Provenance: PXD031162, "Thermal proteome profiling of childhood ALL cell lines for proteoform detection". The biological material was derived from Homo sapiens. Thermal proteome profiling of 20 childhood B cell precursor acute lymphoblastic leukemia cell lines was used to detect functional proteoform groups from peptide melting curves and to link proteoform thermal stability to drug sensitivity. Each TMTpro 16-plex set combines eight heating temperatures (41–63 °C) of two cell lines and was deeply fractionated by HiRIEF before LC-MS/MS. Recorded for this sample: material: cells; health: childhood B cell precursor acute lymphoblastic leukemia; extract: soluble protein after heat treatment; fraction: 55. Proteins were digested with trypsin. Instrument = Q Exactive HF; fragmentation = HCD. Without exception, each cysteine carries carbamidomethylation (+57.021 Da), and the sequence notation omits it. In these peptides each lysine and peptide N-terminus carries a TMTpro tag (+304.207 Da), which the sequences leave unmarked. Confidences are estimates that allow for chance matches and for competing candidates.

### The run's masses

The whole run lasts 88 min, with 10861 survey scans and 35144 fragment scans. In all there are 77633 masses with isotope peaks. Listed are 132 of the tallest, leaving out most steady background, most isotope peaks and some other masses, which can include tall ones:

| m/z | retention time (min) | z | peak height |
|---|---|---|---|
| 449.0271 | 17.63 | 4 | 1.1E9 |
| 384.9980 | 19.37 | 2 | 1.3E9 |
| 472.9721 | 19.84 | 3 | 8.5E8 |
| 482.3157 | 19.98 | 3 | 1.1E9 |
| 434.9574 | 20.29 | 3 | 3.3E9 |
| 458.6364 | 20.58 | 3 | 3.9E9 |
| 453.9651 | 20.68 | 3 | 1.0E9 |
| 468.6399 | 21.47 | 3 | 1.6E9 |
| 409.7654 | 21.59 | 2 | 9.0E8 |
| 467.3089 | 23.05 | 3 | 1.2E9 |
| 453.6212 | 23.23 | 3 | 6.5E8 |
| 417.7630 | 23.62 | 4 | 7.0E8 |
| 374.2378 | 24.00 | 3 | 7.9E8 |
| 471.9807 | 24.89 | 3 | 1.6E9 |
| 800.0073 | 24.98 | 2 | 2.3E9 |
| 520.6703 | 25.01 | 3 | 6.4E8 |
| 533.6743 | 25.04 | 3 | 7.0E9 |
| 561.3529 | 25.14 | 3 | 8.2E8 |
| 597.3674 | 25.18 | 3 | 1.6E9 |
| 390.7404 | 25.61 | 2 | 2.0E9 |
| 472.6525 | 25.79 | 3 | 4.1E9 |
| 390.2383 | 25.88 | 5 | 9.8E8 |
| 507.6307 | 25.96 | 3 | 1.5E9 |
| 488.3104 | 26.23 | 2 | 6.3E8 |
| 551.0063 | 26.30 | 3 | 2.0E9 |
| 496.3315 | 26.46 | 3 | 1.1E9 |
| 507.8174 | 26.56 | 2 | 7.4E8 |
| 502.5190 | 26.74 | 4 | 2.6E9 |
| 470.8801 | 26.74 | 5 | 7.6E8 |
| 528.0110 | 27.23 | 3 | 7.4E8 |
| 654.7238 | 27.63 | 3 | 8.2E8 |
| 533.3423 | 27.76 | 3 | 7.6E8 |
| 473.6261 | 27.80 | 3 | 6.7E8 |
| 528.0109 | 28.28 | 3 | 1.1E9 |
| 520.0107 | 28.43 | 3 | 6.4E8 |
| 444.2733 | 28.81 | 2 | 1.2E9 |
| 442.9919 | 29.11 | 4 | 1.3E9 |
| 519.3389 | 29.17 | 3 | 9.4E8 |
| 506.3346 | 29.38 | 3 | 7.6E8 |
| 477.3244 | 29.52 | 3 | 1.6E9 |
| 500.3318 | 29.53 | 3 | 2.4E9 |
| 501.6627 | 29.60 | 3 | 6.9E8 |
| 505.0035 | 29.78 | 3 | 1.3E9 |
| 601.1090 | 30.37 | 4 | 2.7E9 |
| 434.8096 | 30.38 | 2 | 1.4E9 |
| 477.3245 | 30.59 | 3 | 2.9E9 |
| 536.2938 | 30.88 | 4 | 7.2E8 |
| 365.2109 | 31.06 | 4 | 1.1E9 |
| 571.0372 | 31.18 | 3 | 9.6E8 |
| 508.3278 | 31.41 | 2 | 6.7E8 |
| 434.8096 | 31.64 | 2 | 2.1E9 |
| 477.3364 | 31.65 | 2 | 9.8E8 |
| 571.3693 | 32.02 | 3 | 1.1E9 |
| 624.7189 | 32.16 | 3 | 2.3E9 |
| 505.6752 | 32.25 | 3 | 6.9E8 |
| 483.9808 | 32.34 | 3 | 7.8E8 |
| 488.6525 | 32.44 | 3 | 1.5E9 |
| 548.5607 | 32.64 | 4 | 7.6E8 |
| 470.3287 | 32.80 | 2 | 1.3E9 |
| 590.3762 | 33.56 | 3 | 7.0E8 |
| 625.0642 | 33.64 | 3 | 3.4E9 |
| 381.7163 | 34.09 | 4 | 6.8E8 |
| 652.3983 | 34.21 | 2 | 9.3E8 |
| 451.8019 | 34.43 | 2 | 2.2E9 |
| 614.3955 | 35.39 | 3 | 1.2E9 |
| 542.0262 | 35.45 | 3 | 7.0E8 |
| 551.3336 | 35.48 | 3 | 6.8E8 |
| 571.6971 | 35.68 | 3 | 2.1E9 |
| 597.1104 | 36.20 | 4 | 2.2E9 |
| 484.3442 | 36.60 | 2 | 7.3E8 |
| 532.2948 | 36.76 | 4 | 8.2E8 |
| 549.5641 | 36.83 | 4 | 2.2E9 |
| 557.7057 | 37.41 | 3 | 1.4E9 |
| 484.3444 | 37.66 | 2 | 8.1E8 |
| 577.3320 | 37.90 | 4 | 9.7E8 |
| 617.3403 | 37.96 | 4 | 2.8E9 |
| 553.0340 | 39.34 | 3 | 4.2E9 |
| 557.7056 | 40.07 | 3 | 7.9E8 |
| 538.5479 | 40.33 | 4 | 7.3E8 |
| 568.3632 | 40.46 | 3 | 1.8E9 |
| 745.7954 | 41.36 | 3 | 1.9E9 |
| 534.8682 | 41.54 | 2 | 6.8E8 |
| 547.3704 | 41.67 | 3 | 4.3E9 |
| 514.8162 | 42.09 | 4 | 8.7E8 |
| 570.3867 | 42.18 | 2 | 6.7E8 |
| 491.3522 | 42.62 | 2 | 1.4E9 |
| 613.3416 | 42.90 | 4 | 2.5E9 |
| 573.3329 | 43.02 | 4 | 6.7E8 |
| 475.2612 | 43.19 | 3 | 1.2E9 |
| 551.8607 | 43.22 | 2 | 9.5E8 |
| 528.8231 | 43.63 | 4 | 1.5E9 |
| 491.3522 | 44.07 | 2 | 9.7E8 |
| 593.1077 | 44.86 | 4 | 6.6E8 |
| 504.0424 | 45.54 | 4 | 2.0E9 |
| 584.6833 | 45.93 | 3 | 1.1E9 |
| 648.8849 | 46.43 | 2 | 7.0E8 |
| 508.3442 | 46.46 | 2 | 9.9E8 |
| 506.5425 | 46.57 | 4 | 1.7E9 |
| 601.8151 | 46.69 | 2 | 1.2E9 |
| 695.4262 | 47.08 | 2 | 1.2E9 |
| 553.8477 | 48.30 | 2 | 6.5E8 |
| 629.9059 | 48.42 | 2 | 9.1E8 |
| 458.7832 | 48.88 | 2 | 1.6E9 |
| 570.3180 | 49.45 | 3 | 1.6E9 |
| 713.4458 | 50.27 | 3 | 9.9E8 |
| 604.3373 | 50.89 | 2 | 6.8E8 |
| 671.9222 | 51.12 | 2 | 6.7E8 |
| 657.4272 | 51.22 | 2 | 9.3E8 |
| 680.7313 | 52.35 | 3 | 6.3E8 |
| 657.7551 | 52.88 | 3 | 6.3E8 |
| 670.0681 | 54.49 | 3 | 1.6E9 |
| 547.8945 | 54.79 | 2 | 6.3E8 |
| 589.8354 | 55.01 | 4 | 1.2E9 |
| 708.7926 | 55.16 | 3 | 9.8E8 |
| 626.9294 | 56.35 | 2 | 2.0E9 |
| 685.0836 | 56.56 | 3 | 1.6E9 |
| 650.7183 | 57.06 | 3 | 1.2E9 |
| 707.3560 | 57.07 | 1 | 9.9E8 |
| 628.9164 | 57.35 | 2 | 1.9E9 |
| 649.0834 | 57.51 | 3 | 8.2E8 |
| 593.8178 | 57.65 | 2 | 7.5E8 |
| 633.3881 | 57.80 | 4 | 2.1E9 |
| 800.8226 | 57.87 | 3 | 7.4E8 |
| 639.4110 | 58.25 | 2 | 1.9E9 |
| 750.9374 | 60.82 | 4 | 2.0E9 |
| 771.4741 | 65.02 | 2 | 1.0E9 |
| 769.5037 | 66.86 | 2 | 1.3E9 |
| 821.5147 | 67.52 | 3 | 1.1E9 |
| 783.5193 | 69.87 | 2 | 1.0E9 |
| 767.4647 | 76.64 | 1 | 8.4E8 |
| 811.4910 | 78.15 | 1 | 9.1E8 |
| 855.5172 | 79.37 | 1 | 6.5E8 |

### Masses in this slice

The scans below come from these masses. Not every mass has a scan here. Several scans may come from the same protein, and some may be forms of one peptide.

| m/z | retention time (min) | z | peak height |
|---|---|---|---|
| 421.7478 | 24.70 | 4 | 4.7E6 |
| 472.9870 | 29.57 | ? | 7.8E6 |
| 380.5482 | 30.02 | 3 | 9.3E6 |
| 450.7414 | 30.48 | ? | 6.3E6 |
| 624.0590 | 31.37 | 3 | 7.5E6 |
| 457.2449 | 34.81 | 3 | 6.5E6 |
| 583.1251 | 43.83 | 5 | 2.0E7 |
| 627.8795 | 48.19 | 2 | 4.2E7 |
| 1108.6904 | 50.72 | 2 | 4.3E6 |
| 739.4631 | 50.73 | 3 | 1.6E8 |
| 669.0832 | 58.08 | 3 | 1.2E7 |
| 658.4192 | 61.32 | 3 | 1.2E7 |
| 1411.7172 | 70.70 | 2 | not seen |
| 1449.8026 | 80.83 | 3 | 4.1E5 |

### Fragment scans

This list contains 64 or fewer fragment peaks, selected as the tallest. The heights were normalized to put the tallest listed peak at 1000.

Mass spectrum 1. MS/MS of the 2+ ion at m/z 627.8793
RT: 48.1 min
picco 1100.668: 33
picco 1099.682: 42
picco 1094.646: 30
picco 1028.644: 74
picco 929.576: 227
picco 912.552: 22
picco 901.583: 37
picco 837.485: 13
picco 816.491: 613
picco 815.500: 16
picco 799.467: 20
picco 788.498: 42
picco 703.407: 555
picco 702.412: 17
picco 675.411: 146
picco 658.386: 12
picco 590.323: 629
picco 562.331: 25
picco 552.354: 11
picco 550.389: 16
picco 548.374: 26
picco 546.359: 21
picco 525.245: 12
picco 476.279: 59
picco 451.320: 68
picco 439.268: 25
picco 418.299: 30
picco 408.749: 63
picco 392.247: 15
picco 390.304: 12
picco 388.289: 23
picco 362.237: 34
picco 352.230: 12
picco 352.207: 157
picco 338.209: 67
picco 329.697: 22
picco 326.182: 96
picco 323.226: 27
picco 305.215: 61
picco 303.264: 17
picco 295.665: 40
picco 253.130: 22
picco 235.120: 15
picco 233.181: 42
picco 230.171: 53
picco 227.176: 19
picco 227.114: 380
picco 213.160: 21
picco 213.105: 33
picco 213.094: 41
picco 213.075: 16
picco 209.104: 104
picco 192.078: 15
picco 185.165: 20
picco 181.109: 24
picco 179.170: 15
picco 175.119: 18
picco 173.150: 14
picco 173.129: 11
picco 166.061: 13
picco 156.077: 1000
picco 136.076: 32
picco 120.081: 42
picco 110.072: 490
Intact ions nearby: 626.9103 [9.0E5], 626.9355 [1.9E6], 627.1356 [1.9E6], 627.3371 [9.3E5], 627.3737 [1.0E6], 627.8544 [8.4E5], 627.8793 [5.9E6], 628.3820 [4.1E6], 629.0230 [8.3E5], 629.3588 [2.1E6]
Peptide candidates: {"GNNILIVAH": "99%"}
Source protein: Ubiquitin-associated and SH3 domain-containing protein B (UBASH3B, Q8TF42)
Peaks accounted for: y1 = 156.077; y2 = 227.114; y3 = 326.182; y4 = 439.268; y5 = 552.354; b1 = 362.237; b2 = 476.279; b3 = 590.323; b4 = 703.407; b5 = 816.491; b6 = 929.576; b7 = 1028.644; b8 = 1099.682; y2-H2O = 209.104; b5-NH3 = 799.467; b6-NH3 = 912.552; a3 = 562.331; a4 = 675.411; a5 = 788.498; a6 = 901.583; int IV-CO = 185.165; int IV = 213.160; int IL = 227.176; Imm-H = 110.072; cleaved tag = 305.215

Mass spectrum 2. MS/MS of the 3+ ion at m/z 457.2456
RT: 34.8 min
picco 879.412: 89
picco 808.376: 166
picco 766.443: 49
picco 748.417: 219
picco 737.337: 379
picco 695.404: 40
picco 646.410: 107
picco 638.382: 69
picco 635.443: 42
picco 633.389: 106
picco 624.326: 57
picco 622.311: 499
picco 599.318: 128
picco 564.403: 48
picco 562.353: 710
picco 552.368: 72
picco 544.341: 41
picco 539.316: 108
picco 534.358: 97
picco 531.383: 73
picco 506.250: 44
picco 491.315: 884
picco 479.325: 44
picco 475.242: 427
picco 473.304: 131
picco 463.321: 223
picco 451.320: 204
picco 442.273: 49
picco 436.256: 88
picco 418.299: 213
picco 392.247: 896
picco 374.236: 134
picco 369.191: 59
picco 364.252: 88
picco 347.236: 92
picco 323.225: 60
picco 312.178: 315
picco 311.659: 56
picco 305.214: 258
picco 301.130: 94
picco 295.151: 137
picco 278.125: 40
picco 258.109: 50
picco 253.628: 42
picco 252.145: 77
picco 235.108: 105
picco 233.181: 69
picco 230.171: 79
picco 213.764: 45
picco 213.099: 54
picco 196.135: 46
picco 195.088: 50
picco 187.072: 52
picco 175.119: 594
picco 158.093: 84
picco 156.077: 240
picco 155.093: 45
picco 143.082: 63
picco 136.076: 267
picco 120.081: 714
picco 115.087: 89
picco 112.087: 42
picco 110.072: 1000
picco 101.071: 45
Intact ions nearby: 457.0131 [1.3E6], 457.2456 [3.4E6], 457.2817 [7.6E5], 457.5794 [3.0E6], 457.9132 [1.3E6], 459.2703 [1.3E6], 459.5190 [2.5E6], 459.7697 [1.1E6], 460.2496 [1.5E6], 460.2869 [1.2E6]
Peptide candidates: {"SVAADFYHR": "99%"}
Source protein: Phosphatidylinositol 4,5-bisphosphate 3-kinase catalytic subunit gamma isoform (PIK3CG, P48736)
Peaks accounted for: y1 = 175.119; y2 = 312.178; y3 = 475.242; y4 = 622.311; y4++ = 311.659; y5 = 737.337; y6 = 808.376; y7 = 879.412; b1 = 392.247; b2 = 491.315; b3 = 562.353; b4 = 633.389; b5 = 748.417; y1-NH3 = 158.093; y2-NH3 = 295.151; b2-H2O = 473.304; b3-H2O = 544.341; a1 = 364.252; a2 = 463.321; a3 = 534.358; int AA-CO = 115.087; int AA = 143.082; int AD = 187.072; int AAD = 258.109; int YH = 301.130; Imm-H = 110.072; Imm-R-NH3 = 112.087; Imm-F = 120.081; Imm-Y = 136.076; cleaved tag = 305.214

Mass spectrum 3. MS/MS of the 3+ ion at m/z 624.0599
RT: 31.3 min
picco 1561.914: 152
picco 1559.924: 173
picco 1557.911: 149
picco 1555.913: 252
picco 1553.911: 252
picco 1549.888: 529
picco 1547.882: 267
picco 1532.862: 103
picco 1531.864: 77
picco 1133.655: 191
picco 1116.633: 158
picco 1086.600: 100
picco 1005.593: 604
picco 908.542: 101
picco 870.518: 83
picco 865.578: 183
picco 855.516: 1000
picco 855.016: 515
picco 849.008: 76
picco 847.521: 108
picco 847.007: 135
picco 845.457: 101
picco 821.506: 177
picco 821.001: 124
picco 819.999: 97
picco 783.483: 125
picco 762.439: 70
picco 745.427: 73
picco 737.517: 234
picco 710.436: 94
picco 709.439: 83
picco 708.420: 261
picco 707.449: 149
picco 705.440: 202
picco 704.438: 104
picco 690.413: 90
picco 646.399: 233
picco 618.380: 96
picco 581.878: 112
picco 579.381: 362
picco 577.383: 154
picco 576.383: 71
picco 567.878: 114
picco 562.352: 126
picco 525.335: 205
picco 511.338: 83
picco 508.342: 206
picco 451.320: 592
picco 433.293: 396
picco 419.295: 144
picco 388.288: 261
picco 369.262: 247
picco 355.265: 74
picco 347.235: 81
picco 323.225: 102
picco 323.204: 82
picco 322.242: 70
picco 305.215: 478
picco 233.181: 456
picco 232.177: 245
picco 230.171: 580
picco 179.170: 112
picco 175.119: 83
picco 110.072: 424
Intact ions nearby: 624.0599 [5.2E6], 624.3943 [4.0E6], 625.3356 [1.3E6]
Peptide candidates: {"KQPSLEQK": "99%"}
Source protein: Apoptotic chromatin condensation inducer in the nucleus (ACIN1, Q9UKV3)
Peaks accounted for: y1 = 451.320; y2 = 579.381; y3 = 708.420; y4 = 821.506; y5 = 908.542; y6 = 1005.593; y7 = 1133.655; b1 = 737.517; b1++ = 369.262; b2 = 865.578; b2++ = 433.293; b4++ = 525.335; b5++ = 581.878; b6++ = 646.399; b7++ = 710.436; y2-NH3 = 562.352; y3-H2O = 690.413; y7-NH3 = 1116.633; precursor-NH3+++ = 618.380; cleaved tag = 305.215

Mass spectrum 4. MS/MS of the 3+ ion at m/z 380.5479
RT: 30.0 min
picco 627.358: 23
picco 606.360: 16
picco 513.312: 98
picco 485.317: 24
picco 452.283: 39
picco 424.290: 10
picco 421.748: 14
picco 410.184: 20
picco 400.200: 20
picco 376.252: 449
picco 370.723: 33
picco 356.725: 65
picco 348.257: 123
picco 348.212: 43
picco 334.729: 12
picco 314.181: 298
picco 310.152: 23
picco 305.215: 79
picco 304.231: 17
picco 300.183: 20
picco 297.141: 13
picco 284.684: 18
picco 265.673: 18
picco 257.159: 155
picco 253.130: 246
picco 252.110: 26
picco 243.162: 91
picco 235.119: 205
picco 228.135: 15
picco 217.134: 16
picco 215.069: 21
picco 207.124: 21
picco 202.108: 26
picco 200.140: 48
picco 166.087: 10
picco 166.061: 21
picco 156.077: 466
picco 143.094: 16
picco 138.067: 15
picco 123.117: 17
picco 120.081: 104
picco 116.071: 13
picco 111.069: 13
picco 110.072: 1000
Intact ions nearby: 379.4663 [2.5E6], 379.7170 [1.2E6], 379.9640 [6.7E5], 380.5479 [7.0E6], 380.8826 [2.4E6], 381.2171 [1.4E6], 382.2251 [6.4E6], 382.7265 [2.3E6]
Peptide candidates: {"AHNIFPH": "95%"}
Source protein: Ubiquitin-associated and SH3 domain-containing protein B (UBASH3B, Q8TF42)
Peaks accounted for: y1 = 156.077; y2 = 253.130; y3 = 400.200; b1 = 376.252; b2 = 513.312; b2++ = 257.159; b3 = 627.358; b3++ = 314.181; b4++ = 370.723; y1-H2O = 138.067; y2-H2O = 235.119; a1 = 348.257; a2 = 485.317; int NI-CO = 200.140; int NI = 228.135; int HN = 252.110; Imm-H = 110.072; Imm-F = 120.081; cleaved tag = 305.215

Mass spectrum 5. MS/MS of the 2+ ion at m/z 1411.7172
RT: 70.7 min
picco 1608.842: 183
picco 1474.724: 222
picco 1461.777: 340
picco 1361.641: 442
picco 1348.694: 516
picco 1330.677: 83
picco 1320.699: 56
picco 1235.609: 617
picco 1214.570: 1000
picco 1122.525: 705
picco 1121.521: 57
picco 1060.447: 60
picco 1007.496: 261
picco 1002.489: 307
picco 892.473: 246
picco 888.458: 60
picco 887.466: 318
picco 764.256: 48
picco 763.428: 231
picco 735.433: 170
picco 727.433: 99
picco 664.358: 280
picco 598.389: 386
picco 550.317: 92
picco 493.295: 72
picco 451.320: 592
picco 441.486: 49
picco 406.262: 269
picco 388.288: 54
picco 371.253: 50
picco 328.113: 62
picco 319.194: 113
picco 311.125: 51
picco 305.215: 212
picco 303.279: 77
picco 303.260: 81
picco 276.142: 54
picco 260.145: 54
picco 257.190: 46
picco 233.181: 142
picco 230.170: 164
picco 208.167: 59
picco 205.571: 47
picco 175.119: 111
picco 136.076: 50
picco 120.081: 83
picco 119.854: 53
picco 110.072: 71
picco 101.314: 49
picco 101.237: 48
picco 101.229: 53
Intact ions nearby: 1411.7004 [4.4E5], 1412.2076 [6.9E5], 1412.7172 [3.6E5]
Peptide candidates: {"TSGNVEDDLIIFPDDCEFK": "90%"}
Source protein: Proteasomal ubiquitin receptor ADRM1 (ADRM1, Q16186)
Peaks accounted for: y1 = 451.320; y2 = 598.389; y3 = 727.433; y4 = 887.466; y5 = 1002.489; y7 = 1214.570; y8 = 1361.641; y9 = 1474.724; b1 = 406.262; b2 = 493.295; b3 = 550.317; b4 = 664.358; b5 = 763.428; b6 = 892.473; b7 = 1007.496; b8 = 1122.525; b9 = 1235.609; b10 = 1348.694; b11 = 1461.777; b12 = 1608.842; b10-H2O = 1330.677; a5 = 735.433; a10 = 1320.699; int PDD = 328.113; int PDDCEF = 764.256; Imm-F = 120.081; cleaved tag = 305.215

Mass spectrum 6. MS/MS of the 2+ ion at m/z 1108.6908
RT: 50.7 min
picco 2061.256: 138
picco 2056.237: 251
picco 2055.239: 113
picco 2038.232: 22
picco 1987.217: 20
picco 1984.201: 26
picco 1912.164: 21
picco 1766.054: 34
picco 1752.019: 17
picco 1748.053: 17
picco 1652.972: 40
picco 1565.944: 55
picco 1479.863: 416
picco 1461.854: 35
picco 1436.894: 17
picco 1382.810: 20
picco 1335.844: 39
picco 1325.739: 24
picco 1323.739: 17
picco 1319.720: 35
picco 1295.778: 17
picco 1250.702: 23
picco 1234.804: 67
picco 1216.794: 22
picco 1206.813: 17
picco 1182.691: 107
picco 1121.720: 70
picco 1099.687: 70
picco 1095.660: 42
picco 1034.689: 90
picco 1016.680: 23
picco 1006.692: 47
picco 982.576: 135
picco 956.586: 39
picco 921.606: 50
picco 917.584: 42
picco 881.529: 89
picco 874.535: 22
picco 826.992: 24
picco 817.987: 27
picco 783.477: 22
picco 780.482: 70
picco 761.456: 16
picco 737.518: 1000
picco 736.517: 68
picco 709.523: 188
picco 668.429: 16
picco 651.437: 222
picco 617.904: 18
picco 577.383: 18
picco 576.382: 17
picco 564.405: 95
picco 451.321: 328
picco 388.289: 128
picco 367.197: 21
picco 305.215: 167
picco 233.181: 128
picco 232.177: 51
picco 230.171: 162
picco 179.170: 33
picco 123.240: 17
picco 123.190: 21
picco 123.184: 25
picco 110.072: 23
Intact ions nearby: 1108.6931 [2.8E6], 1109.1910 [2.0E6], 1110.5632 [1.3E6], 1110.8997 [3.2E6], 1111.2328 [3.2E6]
Peptide candidates: {"KPSISITTESLK": "99%"}
Source protein: Apoptotic chromatin condensation inducer in the nucleus (ACIN1, Q9UKV3)
Peaks accounted for: y1 = 451.321; y2 = 564.405; y3 = 651.437; y4 = 780.482; y5 = 881.529; y6 = 982.576; y7 = 1095.660; y8 = 1182.691; y9 = 1295.778; y10 = 1382.810; y11 = 1479.863; b1 = 737.518; b3 = 921.606; b4 = 1034.689; b5 = 1121.720; b6 = 1234.804; b6++ = 617.904; b7 = 1335.844; b7++ = 668.429; b8 = 1436.894; b9 = 1565.944; b9++ = 783.477; b10 = 1652.972; b10++ = 826.992; b11 = 1766.054; y11-H2O = 1461.854; b4-H2O = 1016.680; b6-H2O = 1216.794; b10-H2O++ = 817.987; b11-H2O = 1748.053; b11-H2O++ = 874.535; a1 = 709.523; a4 = 1006.692; a6 = 1206.813; precursor-H2O++ = 1099.687; cleaved tag = 305.215

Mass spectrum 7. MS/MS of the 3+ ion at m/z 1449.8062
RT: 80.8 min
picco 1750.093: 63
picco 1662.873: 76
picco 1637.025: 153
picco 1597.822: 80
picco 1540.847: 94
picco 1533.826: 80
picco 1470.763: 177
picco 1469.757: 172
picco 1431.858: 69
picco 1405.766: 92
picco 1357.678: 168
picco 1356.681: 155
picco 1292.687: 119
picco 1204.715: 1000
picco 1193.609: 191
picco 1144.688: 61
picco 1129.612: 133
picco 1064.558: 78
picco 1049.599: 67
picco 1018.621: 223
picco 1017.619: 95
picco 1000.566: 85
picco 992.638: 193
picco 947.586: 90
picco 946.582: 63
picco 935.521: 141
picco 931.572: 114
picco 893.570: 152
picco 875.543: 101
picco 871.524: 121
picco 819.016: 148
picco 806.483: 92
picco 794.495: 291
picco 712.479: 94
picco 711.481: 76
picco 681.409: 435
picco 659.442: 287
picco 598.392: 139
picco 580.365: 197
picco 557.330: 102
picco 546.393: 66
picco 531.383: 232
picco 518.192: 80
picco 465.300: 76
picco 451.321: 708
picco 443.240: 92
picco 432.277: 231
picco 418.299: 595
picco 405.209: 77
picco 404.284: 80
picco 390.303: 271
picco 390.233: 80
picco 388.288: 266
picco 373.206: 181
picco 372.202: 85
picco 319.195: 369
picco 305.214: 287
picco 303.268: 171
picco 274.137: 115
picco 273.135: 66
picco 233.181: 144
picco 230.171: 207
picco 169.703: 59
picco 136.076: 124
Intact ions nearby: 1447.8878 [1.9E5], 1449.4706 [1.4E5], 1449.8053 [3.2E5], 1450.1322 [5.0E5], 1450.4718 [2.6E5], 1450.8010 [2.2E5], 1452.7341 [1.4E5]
Peptide candidates: {"ILQM(+15.99)EEEYIQQLCEDIIQLKPDVVITEK isolated at M+1": "95%"}
Source protein: T-complex protein 1 subunit gamma (CCT3, P49368)
Peaks accounted for: y1 = 451.321; y2 = 580.365; y3 = 681.409; y4 = 794.495; y5 = 893.570; y6 = 992.638; y8 = 1204.715; y9 = 1637.025; y9++ = 819.016; y10 = 1750.093; y10++ = 875.543; b1 = 418.299; b2 = 531.383; b3 = 659.442; b4 = 806.483; b5 = 935.521; b6 = 1064.558; b7 = 1193.609; b8 = 1356.681; b9 = 1469.757; b10 = 1597.822; b5-CH4SO = 871.524; b6-CH4SO = 1000.566; b7-CH4SO = 1129.612; b9-CH4SO = 1405.766; b10-CH4SO = 1533.826; a1 = 390.303; int LCED = 518.192; int LK = 546.393; Imm-Y = 136.076; cleaved tag = 305.214; b8 isotope = 1357.678; b9 isotope = 1470.763

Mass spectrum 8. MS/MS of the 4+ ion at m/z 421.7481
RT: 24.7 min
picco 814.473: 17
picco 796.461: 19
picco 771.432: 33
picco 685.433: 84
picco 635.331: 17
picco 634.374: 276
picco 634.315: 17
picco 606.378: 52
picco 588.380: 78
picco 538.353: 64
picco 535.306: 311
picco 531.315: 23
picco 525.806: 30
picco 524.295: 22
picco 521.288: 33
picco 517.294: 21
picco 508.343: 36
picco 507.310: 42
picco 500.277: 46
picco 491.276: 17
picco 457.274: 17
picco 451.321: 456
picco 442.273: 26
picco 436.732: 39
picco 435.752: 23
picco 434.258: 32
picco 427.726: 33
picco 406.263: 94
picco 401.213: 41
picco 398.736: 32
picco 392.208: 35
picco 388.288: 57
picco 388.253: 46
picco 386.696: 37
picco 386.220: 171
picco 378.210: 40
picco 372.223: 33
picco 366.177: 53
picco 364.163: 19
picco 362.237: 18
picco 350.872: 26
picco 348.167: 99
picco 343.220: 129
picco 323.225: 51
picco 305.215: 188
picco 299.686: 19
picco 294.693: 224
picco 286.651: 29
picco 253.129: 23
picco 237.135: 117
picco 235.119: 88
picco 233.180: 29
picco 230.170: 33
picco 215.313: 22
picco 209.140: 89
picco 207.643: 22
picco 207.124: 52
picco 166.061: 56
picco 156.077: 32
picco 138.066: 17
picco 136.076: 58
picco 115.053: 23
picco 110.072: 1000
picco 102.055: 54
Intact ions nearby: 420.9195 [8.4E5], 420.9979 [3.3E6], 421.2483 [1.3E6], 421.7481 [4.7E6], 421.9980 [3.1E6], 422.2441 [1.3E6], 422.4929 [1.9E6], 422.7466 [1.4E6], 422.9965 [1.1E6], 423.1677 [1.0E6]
Peptide candidates: {"TEVHVEPHK": "99%"}
Source protein: Ubiquitin-associated and SH3 domain-containing protein B (UBASH3B, Q8TF42)
Peaks accounted for: y1 = 451.321; y2 = 588.380; y2++ = 294.693; y3 = 685.433; y3++ = 343.220; y4 = 814.473; y5++ = 457.274; y6++ = 525.806; y6+++ = 350.872; b1 = 406.263; b2 = 535.306; b3 = 634.374; b4 = 771.432; b4++ = 386.220; b5++ = 435.752; b6++ = 500.277; y4-H2O = 796.461; y4-H2O++ = 398.736; b2-H2O = 517.294; a2 = 507.310; a3 = 606.378; int PH-CO = 207.124; int VH-CO = 209.140; int PH = 235.119; int VH = 237.135; int EVH-H2O = 348.167; int EPH = 364.163; int EVH = 366.177; Imm-E = 102.055; Imm-H = 110.072; cleaved tag = 305.215

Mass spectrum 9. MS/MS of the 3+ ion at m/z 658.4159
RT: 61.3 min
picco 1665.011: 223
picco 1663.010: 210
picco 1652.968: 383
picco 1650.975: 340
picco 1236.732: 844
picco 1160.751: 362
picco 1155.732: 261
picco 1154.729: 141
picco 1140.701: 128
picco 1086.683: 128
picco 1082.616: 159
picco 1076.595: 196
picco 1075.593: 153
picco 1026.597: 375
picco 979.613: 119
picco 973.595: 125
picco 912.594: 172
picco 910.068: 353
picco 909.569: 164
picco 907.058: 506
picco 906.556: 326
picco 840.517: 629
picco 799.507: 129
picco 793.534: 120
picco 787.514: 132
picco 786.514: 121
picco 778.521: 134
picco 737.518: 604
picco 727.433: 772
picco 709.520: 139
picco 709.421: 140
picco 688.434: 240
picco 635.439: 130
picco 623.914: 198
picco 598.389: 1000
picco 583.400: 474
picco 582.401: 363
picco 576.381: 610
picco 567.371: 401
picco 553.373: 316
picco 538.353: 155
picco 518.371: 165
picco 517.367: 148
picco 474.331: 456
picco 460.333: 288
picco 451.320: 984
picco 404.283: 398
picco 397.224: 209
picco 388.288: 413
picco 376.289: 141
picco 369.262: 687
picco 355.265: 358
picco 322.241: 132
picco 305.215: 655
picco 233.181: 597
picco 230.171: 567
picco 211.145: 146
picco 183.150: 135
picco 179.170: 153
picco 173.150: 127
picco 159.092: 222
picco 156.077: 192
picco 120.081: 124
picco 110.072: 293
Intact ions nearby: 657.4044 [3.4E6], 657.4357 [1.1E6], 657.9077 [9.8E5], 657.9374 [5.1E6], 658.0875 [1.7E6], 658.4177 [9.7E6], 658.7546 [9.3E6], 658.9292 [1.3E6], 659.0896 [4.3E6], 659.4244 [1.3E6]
Peptide candidates: {"KPLWLEFK": "90%"}
Source protein: Phosphatidylinositol 4,5-bisphosphate 3-kinase catalytic subunit gamma isoform (PIK3CG, P48736)
Peaks accounted for: y1 = 451.320; y2 = 598.389; y3 = 727.433; y4 = 840.517; y5 = 1026.597; y7 = 1236.732; b1 = 737.518; b1++ = 369.262; b3++ = 474.331; b4++ = 567.371; b5++ = 623.914; b6++ = 688.434; y3-H2O = 709.421; a1 = 709.520; int PLW = 397.224; Imm-F = 120.081; Imm-W = 159.092; cleaved tag = 305.215

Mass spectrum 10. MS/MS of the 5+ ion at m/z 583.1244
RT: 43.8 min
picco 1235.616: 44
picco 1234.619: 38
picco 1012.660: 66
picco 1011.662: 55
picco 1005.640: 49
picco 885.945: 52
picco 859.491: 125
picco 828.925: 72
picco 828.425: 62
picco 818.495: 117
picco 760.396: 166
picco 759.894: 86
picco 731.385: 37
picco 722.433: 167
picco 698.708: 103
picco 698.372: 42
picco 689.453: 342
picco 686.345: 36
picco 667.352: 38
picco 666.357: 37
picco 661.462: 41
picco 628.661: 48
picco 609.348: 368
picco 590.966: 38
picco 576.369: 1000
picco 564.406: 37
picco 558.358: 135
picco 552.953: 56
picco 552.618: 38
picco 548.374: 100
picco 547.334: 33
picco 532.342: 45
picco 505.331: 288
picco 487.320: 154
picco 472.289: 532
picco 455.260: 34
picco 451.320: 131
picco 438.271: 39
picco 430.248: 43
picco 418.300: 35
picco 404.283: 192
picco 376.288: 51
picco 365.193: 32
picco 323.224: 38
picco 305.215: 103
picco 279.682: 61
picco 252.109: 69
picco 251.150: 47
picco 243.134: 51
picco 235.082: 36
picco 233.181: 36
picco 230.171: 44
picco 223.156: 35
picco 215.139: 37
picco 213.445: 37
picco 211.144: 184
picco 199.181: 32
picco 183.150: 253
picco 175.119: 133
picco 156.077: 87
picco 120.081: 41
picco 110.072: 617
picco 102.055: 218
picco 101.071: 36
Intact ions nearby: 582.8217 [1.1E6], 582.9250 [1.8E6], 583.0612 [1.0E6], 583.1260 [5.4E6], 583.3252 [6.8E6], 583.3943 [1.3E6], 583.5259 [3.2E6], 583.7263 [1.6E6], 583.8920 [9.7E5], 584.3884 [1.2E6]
Peptide candidates: {"VTAIEPIINHGGASASTQHLHPSLR isolated at M+1": "90%", "VTAIEPIIN(+0.98)HGGASASTQHLHPSLR": "10%"}
Source protein: Protein ELYS (AHCTF1, Q8WYP5)
Fragments explained for the first candidate: y1 = 175.119; y4 = 472.289; y5 = 609.348; y6 = 722.433; y7 = 859.491; y7++ = 430.248; y12++ = 667.352; y14++ = 731.385; y15++ = 759.894; y16++ = 828.425; y16+++ = 552.618; y20+++ = 698.372; b1 = 404.283; b2 = 505.331; b3 = 576.369; b4 = 689.453; b5 = 818.495; y4-NH3 = 455.260; b2-H2O = 487.320; b3-H2O = 558.358; a1 = 376.288; a3 = 548.374; a4 = 661.462; int PI-CO = 183.150; int PI = 211.144; int IE-CO = 215.139; int HL-CO = 223.156; int IE = 243.134; int HL = 251.150; int NH = 252.109; int INH = 365.193; int PIIN = 438.271; Imm-Q = 101.071; Imm-E = 102.055; Imm-H = 110.072; cleaved tag = 305.215; y16+++ isotope = 552.953; y20+++ isotope = 698.708; y15++ isotope = 760.396; y16++ isotope = 828.925

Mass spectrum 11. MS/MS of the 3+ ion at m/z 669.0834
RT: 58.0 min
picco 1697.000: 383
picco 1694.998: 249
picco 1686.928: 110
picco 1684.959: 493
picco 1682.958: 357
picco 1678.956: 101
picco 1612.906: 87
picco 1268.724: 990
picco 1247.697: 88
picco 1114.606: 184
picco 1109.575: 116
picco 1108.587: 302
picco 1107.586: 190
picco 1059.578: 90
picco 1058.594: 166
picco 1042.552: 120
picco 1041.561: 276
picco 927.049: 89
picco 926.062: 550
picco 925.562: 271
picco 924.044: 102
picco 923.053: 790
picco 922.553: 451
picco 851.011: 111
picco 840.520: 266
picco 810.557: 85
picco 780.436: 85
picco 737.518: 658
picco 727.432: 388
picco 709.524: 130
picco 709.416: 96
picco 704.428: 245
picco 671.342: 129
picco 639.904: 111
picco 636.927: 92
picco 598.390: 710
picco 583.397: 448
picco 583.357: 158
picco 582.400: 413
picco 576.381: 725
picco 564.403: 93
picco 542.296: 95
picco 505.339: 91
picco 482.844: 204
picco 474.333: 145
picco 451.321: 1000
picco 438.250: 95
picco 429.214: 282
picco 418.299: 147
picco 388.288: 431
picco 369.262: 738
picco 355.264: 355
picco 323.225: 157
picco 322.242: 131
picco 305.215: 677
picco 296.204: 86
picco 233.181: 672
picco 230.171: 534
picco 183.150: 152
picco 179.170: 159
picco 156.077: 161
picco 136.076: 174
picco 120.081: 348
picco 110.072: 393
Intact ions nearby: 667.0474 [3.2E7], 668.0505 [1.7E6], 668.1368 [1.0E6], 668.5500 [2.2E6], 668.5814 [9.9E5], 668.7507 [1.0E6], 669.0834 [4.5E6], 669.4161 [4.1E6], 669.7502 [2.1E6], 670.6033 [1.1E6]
Relative to scan 9, the neutral mass is about 32.00 Da heavier. Recurring here: that scan's b1, b1++, b3++, y1, y2, y3 and y4. Moved by the same mass, divided by the ion's charge: that scan's b5++ to 639.904, b6++ to 704.428, y5 to 1058.594, y7 to 1268.724.
Peptide candidates: {"KPLW(+31.99)LEFK": "90%"}
Source protein: Phosphatidylinositol 4,5-bisphosphate 3-kinase catalytic subunit gamma isoform (PIK3CG, P48736)
Peaks accounted for: y1 = 451.321; y2 = 598.390; y3 = 727.432; y4 = 840.520; y5 = 1058.594; y7 = 1268.724; b1 = 737.518; b1++ = 369.262; b3++ = 474.333; b5++ = 639.904; b6++ = 704.428; y3-H2O = 709.416; y5-NH3 = 1041.561; a1 = 709.524; int PLW(+31.99) = 429.214; int PLW(+31.99)L = 542.296; int PLW(+31.99)LE = 671.342; Imm-F = 120.081; cleaved tag = 305.215

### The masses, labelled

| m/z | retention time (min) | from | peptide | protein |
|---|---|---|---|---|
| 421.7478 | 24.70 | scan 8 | TEVHVEPHK | UBASH3B |
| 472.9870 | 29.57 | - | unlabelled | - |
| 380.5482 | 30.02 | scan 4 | AHNIFPH | UBASH3B |
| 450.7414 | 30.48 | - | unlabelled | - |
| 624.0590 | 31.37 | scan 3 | KQPSLEQK | ACIN1 |
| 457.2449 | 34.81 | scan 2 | SVAADFYHR | PIK3CG |
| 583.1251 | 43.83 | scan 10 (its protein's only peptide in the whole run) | VTAIEPIINHGGASASTQHLHPSLR isolated at M+1 | AHCTF1 (rests on one peptide) |
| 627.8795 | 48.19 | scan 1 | GNNILIVAH | UBASH3B |
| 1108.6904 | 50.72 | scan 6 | KPSISITTESLK | ACIN1 |
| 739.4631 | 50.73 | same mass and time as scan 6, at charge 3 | KPSISITTESLK | ACIN1 |
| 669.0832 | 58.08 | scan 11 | KPLW(+31.99)LEFK | PIK3CG |
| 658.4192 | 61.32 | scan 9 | KPLWLEFK | PIK3CG |
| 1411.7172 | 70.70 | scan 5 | TSGNVEDDLIIFPDDCEFK | ADRM1 |
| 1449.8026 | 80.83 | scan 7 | ILQM(+15.99)EEEYIQQLCEDIIQLKPDVVITEK isolated at M+1 | CCT3 |

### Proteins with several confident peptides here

- Scans 1, 4 and 8: 3 peptides of Ubiquitin-associated and SH3 domain-containing protein B (UBASH3B, Q8TF42). These scans cover residues 120-126, 200-208 and 568-576 of its 649 residues.
- Scans 2, 9 and 11: 2 peptides of Phosphatidylinositol 4,5-bisphosphate 3-kinase catalytic subunit gamma isoform (PIK3CG, P48736). These scans cover residues 82-90 and 809-816 of its 1102 residues.
- Scans 3 and 6: 2 peptides of Apoptotic chromatin condensation inducer in the nucleus (ACIN1, Q9UKV3). These scans cover residues 548-555 and 861-872 of its 1341 residues.